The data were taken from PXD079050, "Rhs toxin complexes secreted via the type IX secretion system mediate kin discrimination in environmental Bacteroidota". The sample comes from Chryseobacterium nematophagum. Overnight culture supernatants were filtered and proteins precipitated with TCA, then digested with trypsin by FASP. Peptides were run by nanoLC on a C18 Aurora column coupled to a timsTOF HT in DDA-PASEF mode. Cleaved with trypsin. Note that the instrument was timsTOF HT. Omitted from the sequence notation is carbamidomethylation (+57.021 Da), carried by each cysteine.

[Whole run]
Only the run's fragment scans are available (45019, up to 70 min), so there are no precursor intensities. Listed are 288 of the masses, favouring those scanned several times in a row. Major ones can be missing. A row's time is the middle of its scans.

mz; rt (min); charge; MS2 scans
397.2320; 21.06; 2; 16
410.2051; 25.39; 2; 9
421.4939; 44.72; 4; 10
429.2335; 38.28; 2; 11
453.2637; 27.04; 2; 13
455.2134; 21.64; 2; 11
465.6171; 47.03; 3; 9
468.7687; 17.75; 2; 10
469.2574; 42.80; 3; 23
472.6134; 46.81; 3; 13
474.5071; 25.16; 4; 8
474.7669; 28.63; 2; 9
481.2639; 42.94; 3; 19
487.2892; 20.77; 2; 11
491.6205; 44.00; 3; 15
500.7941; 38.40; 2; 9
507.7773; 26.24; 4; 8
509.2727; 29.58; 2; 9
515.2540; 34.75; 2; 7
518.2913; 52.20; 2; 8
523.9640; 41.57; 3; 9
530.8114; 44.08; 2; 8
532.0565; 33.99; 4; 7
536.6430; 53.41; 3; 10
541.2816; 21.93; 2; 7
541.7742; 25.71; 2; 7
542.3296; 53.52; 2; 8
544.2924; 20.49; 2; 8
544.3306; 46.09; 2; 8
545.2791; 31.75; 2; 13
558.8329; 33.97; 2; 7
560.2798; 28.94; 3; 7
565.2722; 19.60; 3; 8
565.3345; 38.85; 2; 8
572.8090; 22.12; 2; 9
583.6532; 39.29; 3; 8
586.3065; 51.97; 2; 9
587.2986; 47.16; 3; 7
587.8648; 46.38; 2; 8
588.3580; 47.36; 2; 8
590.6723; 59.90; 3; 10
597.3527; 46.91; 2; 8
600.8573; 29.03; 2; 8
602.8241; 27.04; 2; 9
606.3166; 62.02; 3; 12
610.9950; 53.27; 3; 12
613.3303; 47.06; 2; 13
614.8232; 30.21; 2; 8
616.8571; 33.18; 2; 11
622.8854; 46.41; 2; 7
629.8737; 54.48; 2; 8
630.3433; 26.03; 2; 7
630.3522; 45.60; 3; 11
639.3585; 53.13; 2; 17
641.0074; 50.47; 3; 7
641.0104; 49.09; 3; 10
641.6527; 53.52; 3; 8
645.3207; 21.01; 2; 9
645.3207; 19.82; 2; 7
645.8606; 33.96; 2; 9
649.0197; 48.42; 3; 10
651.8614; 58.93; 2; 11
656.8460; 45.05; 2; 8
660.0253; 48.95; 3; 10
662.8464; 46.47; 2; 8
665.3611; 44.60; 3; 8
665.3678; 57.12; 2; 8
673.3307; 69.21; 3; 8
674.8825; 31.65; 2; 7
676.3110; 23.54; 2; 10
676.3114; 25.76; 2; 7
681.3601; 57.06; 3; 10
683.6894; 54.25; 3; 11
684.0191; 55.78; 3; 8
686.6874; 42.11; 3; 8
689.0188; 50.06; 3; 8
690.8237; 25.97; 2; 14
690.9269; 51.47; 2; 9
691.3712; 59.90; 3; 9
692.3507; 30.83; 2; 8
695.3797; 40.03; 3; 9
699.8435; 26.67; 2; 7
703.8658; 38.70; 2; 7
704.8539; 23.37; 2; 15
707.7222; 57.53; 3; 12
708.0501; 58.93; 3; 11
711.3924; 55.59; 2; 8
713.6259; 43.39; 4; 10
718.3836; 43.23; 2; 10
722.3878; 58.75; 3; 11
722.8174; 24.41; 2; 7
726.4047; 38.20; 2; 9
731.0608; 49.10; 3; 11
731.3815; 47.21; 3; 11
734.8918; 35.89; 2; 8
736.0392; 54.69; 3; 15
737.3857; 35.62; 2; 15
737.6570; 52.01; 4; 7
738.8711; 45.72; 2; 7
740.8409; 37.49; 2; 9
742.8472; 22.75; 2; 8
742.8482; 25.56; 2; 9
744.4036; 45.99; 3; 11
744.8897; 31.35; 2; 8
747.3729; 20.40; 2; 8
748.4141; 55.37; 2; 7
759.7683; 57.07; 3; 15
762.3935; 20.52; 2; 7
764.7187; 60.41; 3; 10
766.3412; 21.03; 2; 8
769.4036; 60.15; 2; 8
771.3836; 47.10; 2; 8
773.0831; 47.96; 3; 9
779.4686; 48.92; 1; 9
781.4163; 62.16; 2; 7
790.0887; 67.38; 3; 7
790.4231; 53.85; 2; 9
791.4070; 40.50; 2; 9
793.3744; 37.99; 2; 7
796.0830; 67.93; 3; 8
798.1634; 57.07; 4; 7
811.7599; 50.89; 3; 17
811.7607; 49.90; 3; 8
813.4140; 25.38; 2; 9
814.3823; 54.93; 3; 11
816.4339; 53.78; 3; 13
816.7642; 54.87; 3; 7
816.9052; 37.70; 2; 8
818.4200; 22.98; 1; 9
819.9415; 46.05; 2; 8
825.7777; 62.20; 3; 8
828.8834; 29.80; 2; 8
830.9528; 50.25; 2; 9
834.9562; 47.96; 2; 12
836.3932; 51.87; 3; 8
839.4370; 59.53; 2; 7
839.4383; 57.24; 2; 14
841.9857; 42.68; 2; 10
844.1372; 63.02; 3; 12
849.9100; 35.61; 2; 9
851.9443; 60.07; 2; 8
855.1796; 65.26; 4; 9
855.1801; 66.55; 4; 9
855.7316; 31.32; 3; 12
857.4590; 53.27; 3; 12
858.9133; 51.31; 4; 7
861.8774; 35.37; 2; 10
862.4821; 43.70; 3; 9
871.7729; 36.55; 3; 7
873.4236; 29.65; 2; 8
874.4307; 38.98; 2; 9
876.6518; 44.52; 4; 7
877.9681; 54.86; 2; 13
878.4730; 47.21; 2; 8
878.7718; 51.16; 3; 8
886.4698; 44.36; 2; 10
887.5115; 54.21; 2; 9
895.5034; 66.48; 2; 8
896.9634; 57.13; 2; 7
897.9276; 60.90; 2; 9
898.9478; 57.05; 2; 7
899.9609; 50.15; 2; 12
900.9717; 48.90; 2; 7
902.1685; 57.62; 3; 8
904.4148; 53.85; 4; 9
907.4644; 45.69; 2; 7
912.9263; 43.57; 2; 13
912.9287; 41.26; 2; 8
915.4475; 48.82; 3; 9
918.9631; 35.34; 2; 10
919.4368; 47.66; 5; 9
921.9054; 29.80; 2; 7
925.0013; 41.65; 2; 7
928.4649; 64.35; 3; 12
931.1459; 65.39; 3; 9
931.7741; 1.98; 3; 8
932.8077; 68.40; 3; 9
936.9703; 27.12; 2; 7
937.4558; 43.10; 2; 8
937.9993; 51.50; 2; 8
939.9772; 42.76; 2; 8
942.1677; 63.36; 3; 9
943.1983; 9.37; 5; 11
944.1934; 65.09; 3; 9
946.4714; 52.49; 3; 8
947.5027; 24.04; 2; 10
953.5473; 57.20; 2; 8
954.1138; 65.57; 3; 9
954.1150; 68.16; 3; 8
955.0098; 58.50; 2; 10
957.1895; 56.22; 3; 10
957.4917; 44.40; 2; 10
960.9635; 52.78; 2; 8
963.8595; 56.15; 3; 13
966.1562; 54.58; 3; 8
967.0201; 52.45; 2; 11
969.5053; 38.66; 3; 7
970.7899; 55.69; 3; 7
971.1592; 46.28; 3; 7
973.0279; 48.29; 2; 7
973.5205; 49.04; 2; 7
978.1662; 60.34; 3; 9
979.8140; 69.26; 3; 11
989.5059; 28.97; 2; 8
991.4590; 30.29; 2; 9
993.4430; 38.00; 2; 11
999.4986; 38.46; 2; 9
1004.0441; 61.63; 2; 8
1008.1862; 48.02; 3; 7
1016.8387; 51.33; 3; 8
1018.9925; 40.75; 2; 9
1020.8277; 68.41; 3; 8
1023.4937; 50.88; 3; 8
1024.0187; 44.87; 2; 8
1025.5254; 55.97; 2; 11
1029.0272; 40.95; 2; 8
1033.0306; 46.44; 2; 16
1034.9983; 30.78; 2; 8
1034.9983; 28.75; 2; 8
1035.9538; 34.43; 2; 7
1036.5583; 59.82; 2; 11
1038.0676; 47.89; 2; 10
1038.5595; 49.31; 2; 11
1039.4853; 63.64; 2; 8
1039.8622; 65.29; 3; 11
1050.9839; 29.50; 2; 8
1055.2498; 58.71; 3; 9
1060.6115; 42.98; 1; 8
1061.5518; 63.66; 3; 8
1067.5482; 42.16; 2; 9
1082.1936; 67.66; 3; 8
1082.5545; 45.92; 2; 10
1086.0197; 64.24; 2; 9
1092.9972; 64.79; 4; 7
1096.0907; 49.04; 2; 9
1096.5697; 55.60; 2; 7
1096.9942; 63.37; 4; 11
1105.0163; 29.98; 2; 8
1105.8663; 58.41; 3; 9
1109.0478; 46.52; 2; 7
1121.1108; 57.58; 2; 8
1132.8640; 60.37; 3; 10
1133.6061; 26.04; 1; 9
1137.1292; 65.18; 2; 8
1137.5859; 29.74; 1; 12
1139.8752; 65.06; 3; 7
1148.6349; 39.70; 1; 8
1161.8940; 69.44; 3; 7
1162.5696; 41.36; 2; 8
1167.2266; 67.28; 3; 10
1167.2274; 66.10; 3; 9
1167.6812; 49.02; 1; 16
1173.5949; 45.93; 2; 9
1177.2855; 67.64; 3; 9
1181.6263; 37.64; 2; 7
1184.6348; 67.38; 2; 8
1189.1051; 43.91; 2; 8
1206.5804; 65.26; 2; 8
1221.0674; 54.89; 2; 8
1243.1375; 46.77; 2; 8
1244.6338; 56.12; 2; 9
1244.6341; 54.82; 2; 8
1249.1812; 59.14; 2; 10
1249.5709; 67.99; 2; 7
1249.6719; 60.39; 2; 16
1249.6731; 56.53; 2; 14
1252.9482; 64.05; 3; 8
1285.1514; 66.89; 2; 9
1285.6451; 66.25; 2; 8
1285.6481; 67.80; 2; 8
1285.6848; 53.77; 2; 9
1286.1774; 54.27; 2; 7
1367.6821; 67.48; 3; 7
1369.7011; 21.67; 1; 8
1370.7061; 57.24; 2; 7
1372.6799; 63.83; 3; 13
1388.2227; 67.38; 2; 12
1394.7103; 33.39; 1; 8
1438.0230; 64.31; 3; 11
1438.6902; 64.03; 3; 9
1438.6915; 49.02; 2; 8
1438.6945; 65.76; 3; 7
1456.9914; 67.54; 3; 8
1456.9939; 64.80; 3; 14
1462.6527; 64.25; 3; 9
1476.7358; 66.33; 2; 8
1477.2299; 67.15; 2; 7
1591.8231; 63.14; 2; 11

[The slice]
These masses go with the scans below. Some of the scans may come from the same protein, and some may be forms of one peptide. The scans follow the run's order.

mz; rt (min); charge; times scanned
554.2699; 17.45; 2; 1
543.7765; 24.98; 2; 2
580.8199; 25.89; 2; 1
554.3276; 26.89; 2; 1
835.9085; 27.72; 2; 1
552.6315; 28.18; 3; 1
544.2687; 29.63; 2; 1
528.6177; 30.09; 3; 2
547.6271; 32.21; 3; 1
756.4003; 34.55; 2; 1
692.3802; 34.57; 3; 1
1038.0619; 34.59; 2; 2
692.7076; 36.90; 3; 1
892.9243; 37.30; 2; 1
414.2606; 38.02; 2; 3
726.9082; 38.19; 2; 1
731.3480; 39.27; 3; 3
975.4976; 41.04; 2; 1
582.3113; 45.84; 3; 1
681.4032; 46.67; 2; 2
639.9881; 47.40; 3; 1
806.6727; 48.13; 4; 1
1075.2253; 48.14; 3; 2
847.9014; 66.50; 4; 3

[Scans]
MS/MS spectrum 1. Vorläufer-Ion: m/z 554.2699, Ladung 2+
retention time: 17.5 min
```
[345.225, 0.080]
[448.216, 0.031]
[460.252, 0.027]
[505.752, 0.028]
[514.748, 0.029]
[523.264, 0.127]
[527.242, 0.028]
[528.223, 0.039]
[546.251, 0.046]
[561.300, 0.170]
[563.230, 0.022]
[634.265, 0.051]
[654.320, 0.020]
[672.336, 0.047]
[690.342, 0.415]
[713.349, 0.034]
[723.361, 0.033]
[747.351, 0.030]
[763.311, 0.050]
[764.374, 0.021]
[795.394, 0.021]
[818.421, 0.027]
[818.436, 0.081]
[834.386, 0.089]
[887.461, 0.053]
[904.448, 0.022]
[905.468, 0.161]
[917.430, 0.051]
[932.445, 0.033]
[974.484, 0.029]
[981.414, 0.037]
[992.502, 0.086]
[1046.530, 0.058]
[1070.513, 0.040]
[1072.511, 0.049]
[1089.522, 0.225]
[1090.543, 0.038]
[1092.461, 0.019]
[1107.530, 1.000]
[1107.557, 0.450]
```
Ranking: {"DSSKETDGLR": "99%"}
Ions assigned:
| m/z | ion |
|---|---|
| 345.225 | y3 |
| 460.252 | y4 |
| 561.300 | y5 |
| 672.336 | y6-H2O |
| 690.342 | y6 |
| 763.311 | b7 |
| 818.436 | y7 |
| 887.461 | y8-H2O |
| 905.468 | y8 |
| 974.484 | y9-H2O |
| 992.502 | y9 |
| 1107.530 | p |

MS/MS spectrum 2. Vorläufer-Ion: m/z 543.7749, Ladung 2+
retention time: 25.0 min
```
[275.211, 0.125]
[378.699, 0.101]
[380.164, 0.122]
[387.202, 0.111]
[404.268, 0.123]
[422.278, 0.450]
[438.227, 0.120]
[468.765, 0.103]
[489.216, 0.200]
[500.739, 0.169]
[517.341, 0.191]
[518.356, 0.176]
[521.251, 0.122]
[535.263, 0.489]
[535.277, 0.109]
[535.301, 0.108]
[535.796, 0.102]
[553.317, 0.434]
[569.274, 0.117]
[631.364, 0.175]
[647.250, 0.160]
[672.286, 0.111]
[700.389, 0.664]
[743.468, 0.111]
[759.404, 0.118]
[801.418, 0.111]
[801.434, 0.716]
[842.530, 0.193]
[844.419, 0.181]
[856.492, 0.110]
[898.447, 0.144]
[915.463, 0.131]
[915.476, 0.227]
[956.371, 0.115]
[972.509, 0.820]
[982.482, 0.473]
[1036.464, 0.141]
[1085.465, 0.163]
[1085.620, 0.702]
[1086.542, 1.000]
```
Ranking: {"NGNTFMFKK": "99%"}
Ions assigned:
| m/z | ion |
|---|---|
| 275.211 | y2 |
| 380.164 | int TFM |
| 404.268 | y3-H2O |
| 422.278 | y3 |
| 535.263 | p-NH3++ |
| 553.317 | y4 |
| 700.389 | y5 |
| 801.434 | y6 |
| 898.447 | y7-NH3 |
| 915.476 | y7 |
| 972.509 | y8 |
| 1086.542 | p |

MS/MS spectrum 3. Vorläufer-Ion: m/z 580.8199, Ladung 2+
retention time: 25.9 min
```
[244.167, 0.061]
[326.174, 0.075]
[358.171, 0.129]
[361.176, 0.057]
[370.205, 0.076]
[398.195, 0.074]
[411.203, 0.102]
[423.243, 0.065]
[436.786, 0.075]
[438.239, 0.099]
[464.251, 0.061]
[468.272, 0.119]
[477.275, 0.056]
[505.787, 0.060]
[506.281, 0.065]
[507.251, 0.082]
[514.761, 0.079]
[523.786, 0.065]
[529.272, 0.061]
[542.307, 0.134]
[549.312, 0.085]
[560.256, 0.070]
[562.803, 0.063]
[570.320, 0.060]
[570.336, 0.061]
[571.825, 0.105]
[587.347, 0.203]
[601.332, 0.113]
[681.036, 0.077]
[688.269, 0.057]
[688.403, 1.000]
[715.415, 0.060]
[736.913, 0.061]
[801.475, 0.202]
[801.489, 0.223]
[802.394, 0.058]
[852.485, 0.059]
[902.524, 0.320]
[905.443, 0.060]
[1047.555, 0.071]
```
Ranking: {"GGGSTITQQLAK": "90%"}
Ions assigned:
| m/z | ion |
|---|---|
| 358.171 | int TQQ |
| 370.205 | int QQL |
| 523.786 | y10++ |
| 570.320 | y5-NH3 |
| 587.347 | y5 |
| 688.403 | y6 |
| 801.489 | y7 |
| 902.524 | y8 |

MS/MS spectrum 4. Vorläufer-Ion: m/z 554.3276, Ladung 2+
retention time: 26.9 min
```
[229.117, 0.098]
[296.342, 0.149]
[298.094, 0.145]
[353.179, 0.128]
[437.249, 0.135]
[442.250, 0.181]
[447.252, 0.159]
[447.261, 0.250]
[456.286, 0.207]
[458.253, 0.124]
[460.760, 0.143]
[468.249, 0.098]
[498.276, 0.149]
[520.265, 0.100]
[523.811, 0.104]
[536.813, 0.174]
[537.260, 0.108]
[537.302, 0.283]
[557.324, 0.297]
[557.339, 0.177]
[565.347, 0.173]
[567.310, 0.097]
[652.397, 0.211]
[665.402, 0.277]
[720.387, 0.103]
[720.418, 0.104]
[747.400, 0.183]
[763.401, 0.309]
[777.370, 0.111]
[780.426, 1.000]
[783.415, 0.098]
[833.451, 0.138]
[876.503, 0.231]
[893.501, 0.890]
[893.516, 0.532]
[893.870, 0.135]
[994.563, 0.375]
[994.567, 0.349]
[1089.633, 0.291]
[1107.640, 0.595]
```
Ranking: {"ITLDKVYQK": "99%"}
Ions assigned:
| m/z | ion |
|---|---|
| 447.261 | y7++ |
| 456.286 | int LDKV |
| 537.302 | y4 |
| 665.402 | y5 |
| 763.401 | y6-NH3 |
| 780.426 | y6 |
| 893.516 | y7 |
| 994.563 | y8 |
| 1107.640 | p |

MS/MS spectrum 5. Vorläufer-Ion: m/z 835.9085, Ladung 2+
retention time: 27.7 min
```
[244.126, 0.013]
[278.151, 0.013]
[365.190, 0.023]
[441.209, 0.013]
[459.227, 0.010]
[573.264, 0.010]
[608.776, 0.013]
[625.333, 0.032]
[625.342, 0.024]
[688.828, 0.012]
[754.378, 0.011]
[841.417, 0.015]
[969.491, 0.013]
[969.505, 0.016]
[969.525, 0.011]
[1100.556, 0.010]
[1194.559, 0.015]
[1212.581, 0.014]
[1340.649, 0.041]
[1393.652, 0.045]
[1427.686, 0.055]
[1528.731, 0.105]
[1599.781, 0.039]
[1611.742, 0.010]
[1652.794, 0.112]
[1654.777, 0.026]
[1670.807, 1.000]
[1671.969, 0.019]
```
Ranking: {"AATSQNQ[Deamidated]KSEFLSMK": "95%"}
Ions assigned:
| m/z | ion |
|---|---|
| 244.126 | b3 |
| 278.151 | y2 |
| 365.190 | y3 |
| 441.209 | b5-H2O |
| 459.227 | b5 |
| 573.264 | b6 |
| 625.342 | y5 |
| 688.828 | b13-NH3++ |
| 754.378 | y6 |
| 841.417 | y7 |
| 969.505 | y8 |
| 1194.559 | y10-H2O |
| 1212.581 | y10 |
| 1340.649 | y11 |
| 1393.652 | b13 |
| 1427.686 | y12 |
| 1528.731 | y13 |
| 1599.781 | y14 |
| 1670.807 | p |

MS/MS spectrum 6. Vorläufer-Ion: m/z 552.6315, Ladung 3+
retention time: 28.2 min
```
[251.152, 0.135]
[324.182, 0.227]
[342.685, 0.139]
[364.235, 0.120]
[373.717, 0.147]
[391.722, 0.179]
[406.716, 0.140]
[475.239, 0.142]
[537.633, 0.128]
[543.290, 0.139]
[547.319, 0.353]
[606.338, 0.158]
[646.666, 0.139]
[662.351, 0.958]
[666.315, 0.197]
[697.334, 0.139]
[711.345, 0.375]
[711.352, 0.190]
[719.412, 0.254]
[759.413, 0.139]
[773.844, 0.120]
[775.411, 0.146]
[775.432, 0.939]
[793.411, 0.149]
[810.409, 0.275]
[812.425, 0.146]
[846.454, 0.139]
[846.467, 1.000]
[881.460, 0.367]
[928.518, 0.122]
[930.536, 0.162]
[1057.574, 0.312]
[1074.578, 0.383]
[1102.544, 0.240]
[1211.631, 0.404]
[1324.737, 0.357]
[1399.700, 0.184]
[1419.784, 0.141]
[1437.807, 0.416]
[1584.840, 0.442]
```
Ranking: {"AM[Oxidation]LIHEVALDTNGKK": "99%"}
Ions assigned:
| m/z | ion |
|---|---|
| 251.152 | int IH |
| 364.235 | int LIH |
| 547.319 | y5 |
| 662.351 | y6 |
| 711.352 | b6 |
| 719.412 | y13++ |
| 775.432 | y7 |
| 810.409 | b7 |
| 846.467 | y8 |
| 881.460 | b8 |
| 928.518 | y9-NH3 |
| 930.536 | b9-CH4SO |
| 1074.578 | y10 |
| 1211.631 | y11 |
| 1324.737 | y12 |
| 1419.784 | y13-H2O |
| 1437.807 | y13 |
| 1584.840 | y14 |

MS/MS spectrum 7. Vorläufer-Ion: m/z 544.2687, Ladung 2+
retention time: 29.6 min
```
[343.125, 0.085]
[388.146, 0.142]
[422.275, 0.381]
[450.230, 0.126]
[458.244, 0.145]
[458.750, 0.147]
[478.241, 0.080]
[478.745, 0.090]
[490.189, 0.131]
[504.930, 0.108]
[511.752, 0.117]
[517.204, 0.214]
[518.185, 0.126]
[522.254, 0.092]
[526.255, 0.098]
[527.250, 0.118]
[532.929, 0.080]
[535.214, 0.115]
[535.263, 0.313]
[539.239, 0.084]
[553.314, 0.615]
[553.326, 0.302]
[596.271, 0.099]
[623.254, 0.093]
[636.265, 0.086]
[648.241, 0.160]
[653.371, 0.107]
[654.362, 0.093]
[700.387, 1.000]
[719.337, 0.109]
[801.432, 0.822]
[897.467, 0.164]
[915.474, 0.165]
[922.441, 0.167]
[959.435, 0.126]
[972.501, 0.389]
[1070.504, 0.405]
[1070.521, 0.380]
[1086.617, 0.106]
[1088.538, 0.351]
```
Relative to scan 2, this peptide measures about 0.99 Da heavier. The peaks in common include that scan's y3, y4, y5, y6, y7 and y8.
Ranking: {"N[Deamidated]GNTFMFKK": "98%"}
Ions assigned:
| m/z | ion |
|---|---|
| 388.146 | b4 |
| 422.275 | y3 |
| 458.244 | y7++ |
| 478.241 | y8-NH3++ |
| 478.745 | y8-NH3++ iso1 |
| 517.204 | b5-H2O |
| 518.185 | b5-NH3 |
| 535.214 | b5 |
| 535.263 | p-H2O++ |
| 553.314 | y4 |
| 648.241 | b6-H2O |
| 700.387 | y5 |
| 801.432 | y6 |
| 897.467 | y7-H2O |
| 915.474 | y7 |
| 972.501 | y8 |

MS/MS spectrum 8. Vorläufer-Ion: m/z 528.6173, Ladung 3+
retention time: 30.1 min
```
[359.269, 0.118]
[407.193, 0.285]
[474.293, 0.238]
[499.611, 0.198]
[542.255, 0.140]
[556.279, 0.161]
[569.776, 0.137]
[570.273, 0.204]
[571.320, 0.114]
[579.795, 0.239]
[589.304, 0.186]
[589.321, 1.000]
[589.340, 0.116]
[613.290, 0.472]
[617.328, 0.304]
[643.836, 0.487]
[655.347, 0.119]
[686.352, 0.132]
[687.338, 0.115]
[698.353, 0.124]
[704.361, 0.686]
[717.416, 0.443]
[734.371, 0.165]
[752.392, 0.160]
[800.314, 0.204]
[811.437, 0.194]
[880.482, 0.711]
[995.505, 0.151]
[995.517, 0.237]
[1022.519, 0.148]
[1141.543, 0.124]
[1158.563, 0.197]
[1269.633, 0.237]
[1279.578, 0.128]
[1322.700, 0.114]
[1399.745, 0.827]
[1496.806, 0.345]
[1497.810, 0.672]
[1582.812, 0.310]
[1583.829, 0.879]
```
Ranking: {"SPLKYDYKDDVLK": "99%"}
Ions assigned:
| m/z | ion |
|---|---|
| 359.269 | y3 |
| 407.193 | int KYD |
| 474.293 | y4 |
| 571.320 | b5-H2O |
| 579.795 | y9++ |
| 589.321 | y5 |
| 589.340 | b5 |
| 613.290 | b10++ |
| 617.328 | int PLKYD |
| 643.836 | y10++ |
| 686.352 | b6-H2O |
| 687.338 | b6-NH3 |
| 704.361 | b6 |
| 717.416 | y6 |
| 880.482 | y7 |
| 995.505 | y8 |
| 995.517 | b8 |
| 1141.543 | y9-NH3 |
| 1158.563 | y9 |
| 1269.633 | y10-NH3 |
| 1399.745 | y11 |
| 1496.806 | y12 |
| 1583.829 | p |

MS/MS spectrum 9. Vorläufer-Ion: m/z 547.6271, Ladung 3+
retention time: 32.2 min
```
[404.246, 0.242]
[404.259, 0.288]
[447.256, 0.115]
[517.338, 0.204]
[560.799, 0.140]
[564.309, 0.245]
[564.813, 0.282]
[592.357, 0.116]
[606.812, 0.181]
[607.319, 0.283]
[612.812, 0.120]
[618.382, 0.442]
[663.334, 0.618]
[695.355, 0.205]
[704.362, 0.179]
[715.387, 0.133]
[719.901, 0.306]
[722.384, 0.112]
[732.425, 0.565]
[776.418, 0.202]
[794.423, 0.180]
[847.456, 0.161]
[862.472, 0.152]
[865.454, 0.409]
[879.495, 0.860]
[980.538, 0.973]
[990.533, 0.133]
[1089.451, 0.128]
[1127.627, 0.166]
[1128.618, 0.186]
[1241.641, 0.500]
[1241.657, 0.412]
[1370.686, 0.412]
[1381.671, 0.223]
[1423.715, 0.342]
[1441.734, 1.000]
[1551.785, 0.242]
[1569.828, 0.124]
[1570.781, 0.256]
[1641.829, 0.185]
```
Ranking: {"AMLIHEVALDTN[Deamidated]GKK": "65%"}
Ions assigned:
| m/z | ion |
|---|---|
| 447.256 | y4 |
| 606.812 | y11++ |
| 663.334 | y6 |
| 695.355 | b6 |
| 719.901 | y13++ |
| 776.418 | y7 |
| 794.423 | b7 |
| 847.456 | y8 |
| 865.454 | b8 |
| 1569.828 | y14 |

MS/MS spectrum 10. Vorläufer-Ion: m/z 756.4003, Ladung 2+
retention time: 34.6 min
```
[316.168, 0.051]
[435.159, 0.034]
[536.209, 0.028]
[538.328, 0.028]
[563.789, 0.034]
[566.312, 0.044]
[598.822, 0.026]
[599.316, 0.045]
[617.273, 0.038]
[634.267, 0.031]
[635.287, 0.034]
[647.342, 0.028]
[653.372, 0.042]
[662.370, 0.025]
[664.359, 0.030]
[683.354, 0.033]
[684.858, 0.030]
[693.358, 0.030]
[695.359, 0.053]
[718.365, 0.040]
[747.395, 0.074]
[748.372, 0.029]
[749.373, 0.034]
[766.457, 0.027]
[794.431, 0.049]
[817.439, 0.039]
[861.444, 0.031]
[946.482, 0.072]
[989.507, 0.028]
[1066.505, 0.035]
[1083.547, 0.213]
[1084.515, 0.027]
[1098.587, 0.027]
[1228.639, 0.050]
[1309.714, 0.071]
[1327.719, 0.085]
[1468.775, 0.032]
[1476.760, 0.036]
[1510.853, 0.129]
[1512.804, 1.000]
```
Ranking: {"AMLIHEVALDTNGK": "99%"}
Ions assigned:
| m/z | ion |
|---|---|
| 316.168 | b3 |
| 566.312 | b5 |
| 598.822 | y11++ |
| 647.342 | y6 |
| 683.354 | b13++ |
| 695.359 | b6 |
| 718.365 | y7 |
| 747.395 | p-H2O++ |
| 794.431 | b7 |
| 817.439 | y8 |
| 946.482 | y9 |
| 1066.505 | y10-NH3 |
| 1083.547 | y10 |
| 1309.714 | y12 |

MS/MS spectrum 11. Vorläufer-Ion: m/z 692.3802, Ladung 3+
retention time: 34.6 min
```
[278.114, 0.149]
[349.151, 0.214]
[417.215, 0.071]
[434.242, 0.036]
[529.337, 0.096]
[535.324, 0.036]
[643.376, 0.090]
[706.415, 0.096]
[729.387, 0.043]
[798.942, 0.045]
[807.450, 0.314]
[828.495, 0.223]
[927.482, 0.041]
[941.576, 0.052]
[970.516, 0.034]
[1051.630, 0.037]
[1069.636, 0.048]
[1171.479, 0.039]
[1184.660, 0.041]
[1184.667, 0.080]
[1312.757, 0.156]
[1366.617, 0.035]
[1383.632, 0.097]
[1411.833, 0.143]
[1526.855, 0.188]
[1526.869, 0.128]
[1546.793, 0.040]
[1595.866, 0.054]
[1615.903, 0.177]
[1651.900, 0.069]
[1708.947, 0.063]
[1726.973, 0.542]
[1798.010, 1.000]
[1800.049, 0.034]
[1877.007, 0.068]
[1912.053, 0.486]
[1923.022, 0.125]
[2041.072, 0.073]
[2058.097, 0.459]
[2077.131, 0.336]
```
Ranking: {"YNALSDVKDQLGKNPTAIK": "99%"}
Ions assigned:
| m/z | ion |
|---|---|
| 278.114 | b2 |
| 349.151 | b3 |
| 529.337 | y5 |
| 535.324 | y10++ |
| 643.376 | y6 |
| 706.415 | y13++ |
| 798.942 | y15-NH3++ |
| 807.450 | y15++ |
| 828.495 | y8 |
| 941.576 | y9 |
| 1051.630 | y10-H2O |
| 1069.636 | y10 |
| 1184.667 | y11 |
| 1312.757 | y12 |
| 1411.833 | y13 |
| 1526.855 | y14 |
| 1546.793 | b14 |
| 1595.866 | y15-H2O |
| 1708.947 | y16-H2O |
| 1726.973 | y16 |
| 1798.010 | y17 |
| 1912.053 | y18 |

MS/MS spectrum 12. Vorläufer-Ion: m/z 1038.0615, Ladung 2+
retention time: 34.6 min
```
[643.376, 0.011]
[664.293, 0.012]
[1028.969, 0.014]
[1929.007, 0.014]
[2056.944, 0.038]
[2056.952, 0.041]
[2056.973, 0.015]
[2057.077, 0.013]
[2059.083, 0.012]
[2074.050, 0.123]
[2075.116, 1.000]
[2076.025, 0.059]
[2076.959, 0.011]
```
Ranking: {"YNALSDVKDQLGKNPTAIK": "60%"}
Ions assigned:
| m/z | ion |
|---|---|
| 643.376 | y6 |
| 664.293 | b6 |
| 1929.007 | b18 |
| 2075.116 | p |

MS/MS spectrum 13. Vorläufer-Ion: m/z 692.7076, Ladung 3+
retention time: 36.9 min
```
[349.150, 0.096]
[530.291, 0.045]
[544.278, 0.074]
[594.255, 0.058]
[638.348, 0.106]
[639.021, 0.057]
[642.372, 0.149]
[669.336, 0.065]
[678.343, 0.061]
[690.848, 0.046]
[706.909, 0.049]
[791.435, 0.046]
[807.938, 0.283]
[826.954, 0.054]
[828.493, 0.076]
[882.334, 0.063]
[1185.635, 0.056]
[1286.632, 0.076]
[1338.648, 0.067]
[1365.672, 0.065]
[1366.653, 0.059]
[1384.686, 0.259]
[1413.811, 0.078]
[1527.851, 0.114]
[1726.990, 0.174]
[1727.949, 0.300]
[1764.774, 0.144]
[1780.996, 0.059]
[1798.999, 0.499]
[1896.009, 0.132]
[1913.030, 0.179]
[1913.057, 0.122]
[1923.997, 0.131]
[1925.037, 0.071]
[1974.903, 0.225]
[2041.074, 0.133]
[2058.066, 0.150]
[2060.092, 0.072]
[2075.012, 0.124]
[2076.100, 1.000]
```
Against scan 11, the neutral mass is about 0.98 Da heavier. Recurring here: that scan's b3 and y8. Shifted by that mass, divided by the ion's charge: scan 11's y11 to 1185.635, y13++ to 706.909, y14 to 1527.851, y15++ to 807.938, y16 to 1727.949.
Ranking: {"YNALSDVKDQ[Deamidated]LGKNPTAIK": "85%"}
Ions assigned:
| m/z | ion |
|---|---|
| 349.150 | b3 |
| 638.348 | y18+++ |
| 706.909 | y13++ |
| 807.938 | y15++ |
| 828.493 | y8 |
| 1185.635 | y11 |
| 1527.851 | y14 |
| 1727.949 | y16 |
| 1780.996 | y17-H2O |
| 1798.999 | y17 |
| 1896.009 | y18-NH3 |
| 1913.030 | y18 |
| 2076.100 | p |

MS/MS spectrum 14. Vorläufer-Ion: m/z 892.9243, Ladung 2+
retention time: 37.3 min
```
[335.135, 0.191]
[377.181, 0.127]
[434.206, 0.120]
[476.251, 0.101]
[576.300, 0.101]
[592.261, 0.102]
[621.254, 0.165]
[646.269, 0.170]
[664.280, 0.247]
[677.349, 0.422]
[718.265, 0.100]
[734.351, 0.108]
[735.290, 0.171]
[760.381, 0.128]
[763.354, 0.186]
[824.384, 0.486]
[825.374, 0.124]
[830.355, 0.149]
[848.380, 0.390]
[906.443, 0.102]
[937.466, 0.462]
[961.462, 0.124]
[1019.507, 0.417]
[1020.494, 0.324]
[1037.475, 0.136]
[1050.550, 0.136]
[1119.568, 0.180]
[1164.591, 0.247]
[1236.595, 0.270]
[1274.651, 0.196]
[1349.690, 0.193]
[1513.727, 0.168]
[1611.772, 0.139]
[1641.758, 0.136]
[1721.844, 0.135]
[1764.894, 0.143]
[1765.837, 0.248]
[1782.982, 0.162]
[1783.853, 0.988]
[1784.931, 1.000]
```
Ranking: {"AAEEGYNLIM[Oxidation]TSDNLK": "90%"}
Ions assigned:
| m/z | ion |
|---|---|
| 576.300 | y5 |
| 621.254 | b6 |
| 677.349 | y6 |
| 718.265 | b7-NH3 |
| 735.290 | b7 |
| 760.381 | y7-CH4SO |
| 824.384 | y7 |
| 848.380 | b8 |
| 937.466 | y8 |
| 961.462 | b9 |
| 1050.550 | y9 |
| 1164.591 | y10 |
| 1513.727 | y13 |
Probably co-isolated: GNYVISIETENETVSK (2+), giving b3 335.135, b4 434.206, y11 1236.595, y12 1349.690

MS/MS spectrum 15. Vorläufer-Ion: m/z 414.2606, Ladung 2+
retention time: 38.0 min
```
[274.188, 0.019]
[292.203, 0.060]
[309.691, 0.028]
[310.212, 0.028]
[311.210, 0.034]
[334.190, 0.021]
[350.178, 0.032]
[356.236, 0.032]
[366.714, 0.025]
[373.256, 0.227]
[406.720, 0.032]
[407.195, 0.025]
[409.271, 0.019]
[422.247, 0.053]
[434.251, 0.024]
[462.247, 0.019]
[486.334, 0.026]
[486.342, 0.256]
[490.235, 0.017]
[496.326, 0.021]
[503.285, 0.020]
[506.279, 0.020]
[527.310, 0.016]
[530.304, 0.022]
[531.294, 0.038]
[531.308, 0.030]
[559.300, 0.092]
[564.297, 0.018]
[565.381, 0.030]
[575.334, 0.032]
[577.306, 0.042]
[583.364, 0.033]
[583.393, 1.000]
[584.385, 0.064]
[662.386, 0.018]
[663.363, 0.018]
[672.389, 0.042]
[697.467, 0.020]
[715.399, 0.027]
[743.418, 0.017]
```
Ranking: {"MLPIVVR": "99%"}
Ions assigned:
| m/z | ion |
|---|---|
| 274.188 | y2 |
| 292.203 | y5++ |
| 310.212 | int PIV |
| 373.256 | y3 |
| 486.342 | y4 |
| 583.393 | y5 |

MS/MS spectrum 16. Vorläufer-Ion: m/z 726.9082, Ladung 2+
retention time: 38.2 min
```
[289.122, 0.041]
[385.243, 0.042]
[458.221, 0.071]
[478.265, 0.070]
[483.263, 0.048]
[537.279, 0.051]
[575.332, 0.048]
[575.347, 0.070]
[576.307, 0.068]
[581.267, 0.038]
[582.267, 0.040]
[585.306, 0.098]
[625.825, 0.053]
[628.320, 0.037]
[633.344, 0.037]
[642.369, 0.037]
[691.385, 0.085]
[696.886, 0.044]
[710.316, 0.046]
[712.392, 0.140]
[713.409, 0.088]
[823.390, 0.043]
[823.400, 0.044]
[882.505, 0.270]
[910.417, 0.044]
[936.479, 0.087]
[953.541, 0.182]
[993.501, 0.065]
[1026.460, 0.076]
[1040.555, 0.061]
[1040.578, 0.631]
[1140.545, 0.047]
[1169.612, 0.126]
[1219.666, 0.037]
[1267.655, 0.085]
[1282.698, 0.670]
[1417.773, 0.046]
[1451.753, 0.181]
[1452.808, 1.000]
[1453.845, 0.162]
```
Ranking: {"AVLESAGIHDILSK": "99%"}
Ions assigned:
| m/z | ion |
|---|---|
| 575.347 | y5 |
| 576.307 | y11-H2O++ |
| 585.306 | y11++ |
| 628.320 | b7 |
| 633.344 | y12-NH3++ |
| 691.385 | y13++ |
| 712.392 | y6 |
| 882.505 | y8 |
| 953.541 | y9 |
| 993.501 | b10 |
| 1040.578 | y10 |
| 1169.612 | y11 |
| 1219.666 | b12 |
| 1282.698 | y12 |
| 1452.808 | p |

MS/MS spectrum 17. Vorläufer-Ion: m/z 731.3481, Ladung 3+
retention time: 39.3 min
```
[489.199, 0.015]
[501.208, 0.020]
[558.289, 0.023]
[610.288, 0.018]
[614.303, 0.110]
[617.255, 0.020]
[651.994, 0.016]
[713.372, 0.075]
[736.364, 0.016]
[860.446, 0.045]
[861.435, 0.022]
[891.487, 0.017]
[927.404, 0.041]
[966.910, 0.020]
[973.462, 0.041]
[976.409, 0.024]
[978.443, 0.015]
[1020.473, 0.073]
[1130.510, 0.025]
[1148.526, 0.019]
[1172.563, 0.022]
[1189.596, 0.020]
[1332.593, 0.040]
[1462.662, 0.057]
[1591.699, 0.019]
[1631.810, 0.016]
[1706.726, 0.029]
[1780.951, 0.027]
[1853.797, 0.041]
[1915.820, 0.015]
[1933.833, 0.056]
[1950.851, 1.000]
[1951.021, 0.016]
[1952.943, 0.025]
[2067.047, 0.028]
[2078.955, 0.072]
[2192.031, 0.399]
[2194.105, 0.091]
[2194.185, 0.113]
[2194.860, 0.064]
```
Ranking: {"IKPFDEGADAQCFVGSHWK": "99%"}
Ions assigned:
| m/z | ion |
|---|---|
| 489.199 | int PFDE |
| 610.288 | y10++ |
| 614.303 | y5 |
| 617.255 | int PFDEGA |
| 713.372 | y6 |
| 860.446 | y7 |
| 927.404 | y16++ |
| 966.910 | y17-H2O++ |
| 973.462 | b9 |
| 1020.473 | y8 |
| 1130.510 | y9-H2O |
| 1148.526 | y9 |
| 1172.563 | b11 |
| 1332.593 | b12 |
| 1462.662 | y13 |
| 1591.699 | y14 |
| 1706.726 | y15 |
| 1853.797 | y16 |
| 1933.833 | y17-NH3 |
| 1950.851 | y17 |
| 2078.955 | y18 |
| 2192.031 | p |

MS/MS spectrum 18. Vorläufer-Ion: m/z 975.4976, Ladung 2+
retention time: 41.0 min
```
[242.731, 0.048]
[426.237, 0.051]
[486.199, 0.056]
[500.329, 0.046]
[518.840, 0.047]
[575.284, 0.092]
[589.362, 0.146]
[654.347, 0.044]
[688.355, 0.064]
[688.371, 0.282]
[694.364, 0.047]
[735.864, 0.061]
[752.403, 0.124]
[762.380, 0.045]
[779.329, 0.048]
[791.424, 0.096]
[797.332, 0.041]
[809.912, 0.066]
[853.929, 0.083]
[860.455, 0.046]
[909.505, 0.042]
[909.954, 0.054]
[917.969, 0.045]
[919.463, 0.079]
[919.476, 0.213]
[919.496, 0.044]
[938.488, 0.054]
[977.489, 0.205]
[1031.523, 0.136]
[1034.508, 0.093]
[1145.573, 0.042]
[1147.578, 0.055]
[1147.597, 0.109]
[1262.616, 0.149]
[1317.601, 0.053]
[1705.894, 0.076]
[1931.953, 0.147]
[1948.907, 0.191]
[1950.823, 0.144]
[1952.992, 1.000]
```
Ranking: {"MLSDKIDLDGASDSIIEK": "99%"}
Ions assigned:
| m/z | ion |
|---|---|
| 575.284 | b5 |
| 589.362 | y5 |
| 688.355 | y13++ |
| 688.371 | b6 |
| 752.403 | y14++ |
| 791.424 | y7 |
| 809.912 | y15++ |
| 909.954 | y17++ |
| 919.476 | y9 |
| 1031.523 | b9 |
| 1034.508 | y10 |
| 1147.578 | y11 |
| 1262.616 | y12 |

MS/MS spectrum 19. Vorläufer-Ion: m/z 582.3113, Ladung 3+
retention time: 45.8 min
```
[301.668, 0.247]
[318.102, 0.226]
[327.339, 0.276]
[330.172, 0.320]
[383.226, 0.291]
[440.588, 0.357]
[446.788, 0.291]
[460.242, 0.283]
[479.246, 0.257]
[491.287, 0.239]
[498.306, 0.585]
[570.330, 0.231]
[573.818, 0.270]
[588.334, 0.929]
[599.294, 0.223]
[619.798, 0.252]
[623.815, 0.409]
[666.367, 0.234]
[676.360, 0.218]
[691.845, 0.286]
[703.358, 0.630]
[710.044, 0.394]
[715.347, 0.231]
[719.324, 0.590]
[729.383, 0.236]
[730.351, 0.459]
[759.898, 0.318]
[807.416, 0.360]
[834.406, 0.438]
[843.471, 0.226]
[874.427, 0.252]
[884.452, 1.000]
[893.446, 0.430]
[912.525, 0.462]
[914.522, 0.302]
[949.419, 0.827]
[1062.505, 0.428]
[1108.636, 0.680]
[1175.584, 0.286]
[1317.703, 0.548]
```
Ranking: {"INSIAAIIDMDPSKEK": "99%"}
Ions assigned:
| m/z | ion |
|---|---|
| 491.287 | y4 |
| 570.330 | b6 |
| 588.334 | y5 |
| 623.815 | y11++ |
| 666.367 | b7-NH3 |
| 703.358 | y6 |
| 807.416 | y15-H2O++ |
| 834.406 | y7 |
| 949.419 | y8 |
| 1062.505 | y9 |
| 1175.584 | y10 |

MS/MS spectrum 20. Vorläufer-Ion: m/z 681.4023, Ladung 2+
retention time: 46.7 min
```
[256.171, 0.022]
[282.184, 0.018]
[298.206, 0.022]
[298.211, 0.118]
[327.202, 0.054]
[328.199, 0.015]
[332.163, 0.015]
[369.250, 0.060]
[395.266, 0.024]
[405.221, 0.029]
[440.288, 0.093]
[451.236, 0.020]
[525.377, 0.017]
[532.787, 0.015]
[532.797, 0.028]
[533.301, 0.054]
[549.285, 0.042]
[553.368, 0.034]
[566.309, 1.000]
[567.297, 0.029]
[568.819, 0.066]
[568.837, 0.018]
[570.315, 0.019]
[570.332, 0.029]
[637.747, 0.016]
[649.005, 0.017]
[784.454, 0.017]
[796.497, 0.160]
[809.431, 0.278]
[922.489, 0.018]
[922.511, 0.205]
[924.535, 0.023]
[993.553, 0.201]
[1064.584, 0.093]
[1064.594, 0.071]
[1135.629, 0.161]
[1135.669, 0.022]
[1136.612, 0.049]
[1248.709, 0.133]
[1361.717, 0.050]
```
Ranking: {"LLAAALKDPFFR": "99%"}
Ions assigned:
| m/z | ion |
|---|---|
| 298.211 | b3 |
| 327.202 | int LAAA |
| 369.250 | b4 |
| 405.221 | y6++ |
| 440.288 | b5 |
| 525.377 | a6 |
| 532.797 | y9++ |
| 549.285 | y4-NH3 |
| 553.368 | b6 |
| 566.309 | y4 |
| 796.497 | b8 |
| 809.431 | y6 |
| 922.511 | y7 |
| 993.553 | y8 |
| 1064.584 | y9 |
| 1135.629 | y10 |
| 1248.709 | y11 |

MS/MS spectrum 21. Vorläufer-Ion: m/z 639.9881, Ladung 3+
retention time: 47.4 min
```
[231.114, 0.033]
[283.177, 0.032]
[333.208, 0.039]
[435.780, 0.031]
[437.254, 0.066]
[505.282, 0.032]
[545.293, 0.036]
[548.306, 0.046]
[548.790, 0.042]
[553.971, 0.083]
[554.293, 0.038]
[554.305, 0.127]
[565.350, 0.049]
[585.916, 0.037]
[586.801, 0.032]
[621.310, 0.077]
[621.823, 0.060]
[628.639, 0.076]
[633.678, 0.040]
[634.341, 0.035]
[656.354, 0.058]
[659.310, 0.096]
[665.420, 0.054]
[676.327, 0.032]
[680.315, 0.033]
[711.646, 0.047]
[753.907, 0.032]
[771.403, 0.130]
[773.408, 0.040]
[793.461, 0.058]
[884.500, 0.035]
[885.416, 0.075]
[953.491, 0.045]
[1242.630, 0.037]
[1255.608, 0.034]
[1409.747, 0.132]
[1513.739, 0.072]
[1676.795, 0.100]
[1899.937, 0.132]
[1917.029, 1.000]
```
Ranking: {"QIYGNTPEMIDFFSKK": "90%"}
Ions assigned:
| m/z | ion |
|---|---|
| 621.310 | y10++ |
| 659.310 | b6-H2O |
| 771.403 | y6 |
| 884.500 | y7 |
| 885.416 | b8-H2O |
| 1513.739 | y13 |
| 1676.795 | y14 |

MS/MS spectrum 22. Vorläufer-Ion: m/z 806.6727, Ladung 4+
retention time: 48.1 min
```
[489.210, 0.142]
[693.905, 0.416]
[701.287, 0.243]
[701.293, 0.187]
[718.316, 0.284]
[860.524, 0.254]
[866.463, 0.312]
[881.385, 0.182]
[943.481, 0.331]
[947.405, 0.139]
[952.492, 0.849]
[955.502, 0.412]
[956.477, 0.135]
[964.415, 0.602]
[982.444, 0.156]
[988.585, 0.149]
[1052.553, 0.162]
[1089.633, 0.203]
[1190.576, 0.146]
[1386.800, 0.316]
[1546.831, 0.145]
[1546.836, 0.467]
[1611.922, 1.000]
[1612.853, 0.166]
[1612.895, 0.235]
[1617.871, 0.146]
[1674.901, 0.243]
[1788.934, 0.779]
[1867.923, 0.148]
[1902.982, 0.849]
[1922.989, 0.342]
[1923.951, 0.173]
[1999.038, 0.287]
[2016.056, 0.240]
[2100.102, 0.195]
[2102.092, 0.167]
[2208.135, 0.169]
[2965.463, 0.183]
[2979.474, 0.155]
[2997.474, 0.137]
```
Ranking: {"LIPNNYTGAYTLNGGGACPSLTQPIKFEVK": "90%"}
Ions assigned:
| m/z | ion |
|---|---|
| 489.210 | int PNNY |
| 693.905 | y12++ |
| 860.524 | y7 |
| 866.463 | y16++ |
| 943.481 | y18-NH3++ |
| 988.585 | y8 |
| 1089.633 | y9 |
| 1190.576 | b11-H2O |
| 1386.800 | y12 |
| 1546.831 | y13 |
| 1617.871 | y14 |
| 1674.901 | y15 |
| 1788.934 | y17 |
| 1902.982 | y18 |
| 1999.038 | y19-NH3 |
| 2016.056 | y19 |
| 2100.102 | y20-NH3 |
| 2979.474 | y28-H2O |
| 2997.474 | y28 |

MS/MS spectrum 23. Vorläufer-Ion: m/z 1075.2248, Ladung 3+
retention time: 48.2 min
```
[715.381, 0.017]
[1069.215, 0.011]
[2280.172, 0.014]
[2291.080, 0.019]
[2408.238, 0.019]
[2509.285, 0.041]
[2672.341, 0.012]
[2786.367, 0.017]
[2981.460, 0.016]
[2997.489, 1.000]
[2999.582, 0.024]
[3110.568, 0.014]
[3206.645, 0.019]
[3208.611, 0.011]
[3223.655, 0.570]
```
Ranking: {"LIPNNYTGAYTLNGGGACPSLTQPIKFEVK": "60%"}
Ions assigned:
| m/z | ion |
|---|---|
| 715.381 | b6 |
| 1069.215 | p-H2O+++ |
| 2280.172 | y21 |
| 2408.238 | y23 |
| 2509.285 | y24 |
| 2672.341 | y25 |
| 2786.367 | y26 |
| 2997.489 | y28 |
| 3110.568 | y29 |
| 3223.655 | p |

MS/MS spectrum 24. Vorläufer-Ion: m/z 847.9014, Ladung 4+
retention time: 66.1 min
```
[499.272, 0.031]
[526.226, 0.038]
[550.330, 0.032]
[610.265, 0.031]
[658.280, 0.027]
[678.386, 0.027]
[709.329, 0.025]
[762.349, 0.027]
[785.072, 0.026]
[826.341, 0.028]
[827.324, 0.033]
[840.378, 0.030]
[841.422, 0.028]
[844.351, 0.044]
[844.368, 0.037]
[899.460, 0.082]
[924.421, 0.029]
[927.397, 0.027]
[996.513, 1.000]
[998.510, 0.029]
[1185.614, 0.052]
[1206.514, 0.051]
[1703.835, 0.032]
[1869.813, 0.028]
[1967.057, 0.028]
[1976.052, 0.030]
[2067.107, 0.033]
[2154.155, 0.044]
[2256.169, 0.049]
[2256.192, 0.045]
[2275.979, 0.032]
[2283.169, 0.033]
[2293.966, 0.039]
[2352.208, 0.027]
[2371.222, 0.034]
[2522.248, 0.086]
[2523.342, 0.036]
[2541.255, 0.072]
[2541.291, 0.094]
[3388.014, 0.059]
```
Ranking: unassigned

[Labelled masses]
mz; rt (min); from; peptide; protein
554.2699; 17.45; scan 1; DSSKETDGLR; Aminopeptidase N (A0A3M7LBM9)
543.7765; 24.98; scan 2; NGNTFMFKK; Uncharacterized protein (A0A3M7L867)
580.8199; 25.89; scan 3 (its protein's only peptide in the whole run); GGGSTITQQLAK; Peptidoglycan glycosyltransferase (A0A3M7TCC7) (rests on one peptide)
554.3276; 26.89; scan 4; ITLDKVYQK; Aminopeptidase N (A0A3M7LBM9)
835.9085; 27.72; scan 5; AATSQNQ[Deamidated]KSEFLSMK; Uncharacterized protein (A0A3M7L867)
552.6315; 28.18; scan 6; AM[Oxidation]LIHEVALDTNGKK; Aminopeptidase N (A0A3M7LBM9)
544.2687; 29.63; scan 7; N[Deamidated]GNTFMFKK; Uncharacterized protein (A0A3M7L867)
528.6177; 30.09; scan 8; SPLKYDYKDDVLK; Aminopeptidase N (A0A3M7LBM9)
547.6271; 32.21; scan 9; AMLIHEVALDTN[Deamidated]GKK (uncertain); Aminopeptidase N (A0A3M7LBM9), if the peptide is right
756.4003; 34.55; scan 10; AMLIHEVALDTNGK; Aminopeptidase N (A0A3M7LBM9)
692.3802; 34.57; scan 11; YNALSDVKDQLGKNPTAIK; Aminopeptidase N (A0A3M7LBM9)
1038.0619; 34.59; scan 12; YNALSDVKDQLGKNPTAIK (uncertain); Aminopeptidase N (A0A3M7LBM9), if the peptide is right
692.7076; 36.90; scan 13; YNALSDVKDQ[Deamidated]LGKNPTAIK; Aminopeptidase N (A0A3M7LBM9)
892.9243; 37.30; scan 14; AAEEGYNLIM[Oxidation]TSDNLK; Aminopeptidase N (A0A3M7LBM9)
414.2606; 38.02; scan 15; MLPIVVR; Aminopeptidase N (A0A3M7LBM9)
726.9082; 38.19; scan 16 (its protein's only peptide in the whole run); AVLESAGIHDILSK; rpsE (rests on one peptide)
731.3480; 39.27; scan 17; IKPFDEGADAQCFVGSHWK; Uncharacterized protein (A0A3M7L867)
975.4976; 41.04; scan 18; MLSDKIDLDGASDSIIEK; Aminopeptidase N (A0A3M7LBM9)
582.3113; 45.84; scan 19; INSIAAIIDMDPSKEK; Aminopeptidase N (A0A3M7LBM9)
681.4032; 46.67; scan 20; LLAAALKDPFFR; Aminopeptidase N (A0A3M7LBM9)
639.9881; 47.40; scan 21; QIYGNTPEMIDFFSKK; Aminopeptidase N (A0A3M7LBM9)
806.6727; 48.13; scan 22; LIPNNYTGAYTLNGGGACPSLTQPIKFEVK; Uncharacterized protein (A0A3M7L867)
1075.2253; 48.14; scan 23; LIPNNYTGAYTLNGGGACPSLTQPIKFEVK (uncertain); Uncharacterized protein (A0A3M7L867), if the peptide is right
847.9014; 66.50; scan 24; unknown; -

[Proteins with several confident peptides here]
- Scans 1, 4, 6, 8, 10, 11, 13, 14, 15, 18, 19, 20 and 21: 12 peptides of Aminopeptidase N (D1632_07385, A0A3M7LBM9). These scans cover residues 82-118, 210-219, 267-282, 586-616, 685-725 and 755-770 of its 836 residues. Scans 9 and 12 may belong here too.
- Scans 2, 5, 7, 17 and 22: 4 peptides of Uncharacterized protein (D1632_14600, A0A3M7L867). These scans cover residues 25-39 and 55-112 of its 163 residues. Scan 23 may belong here too.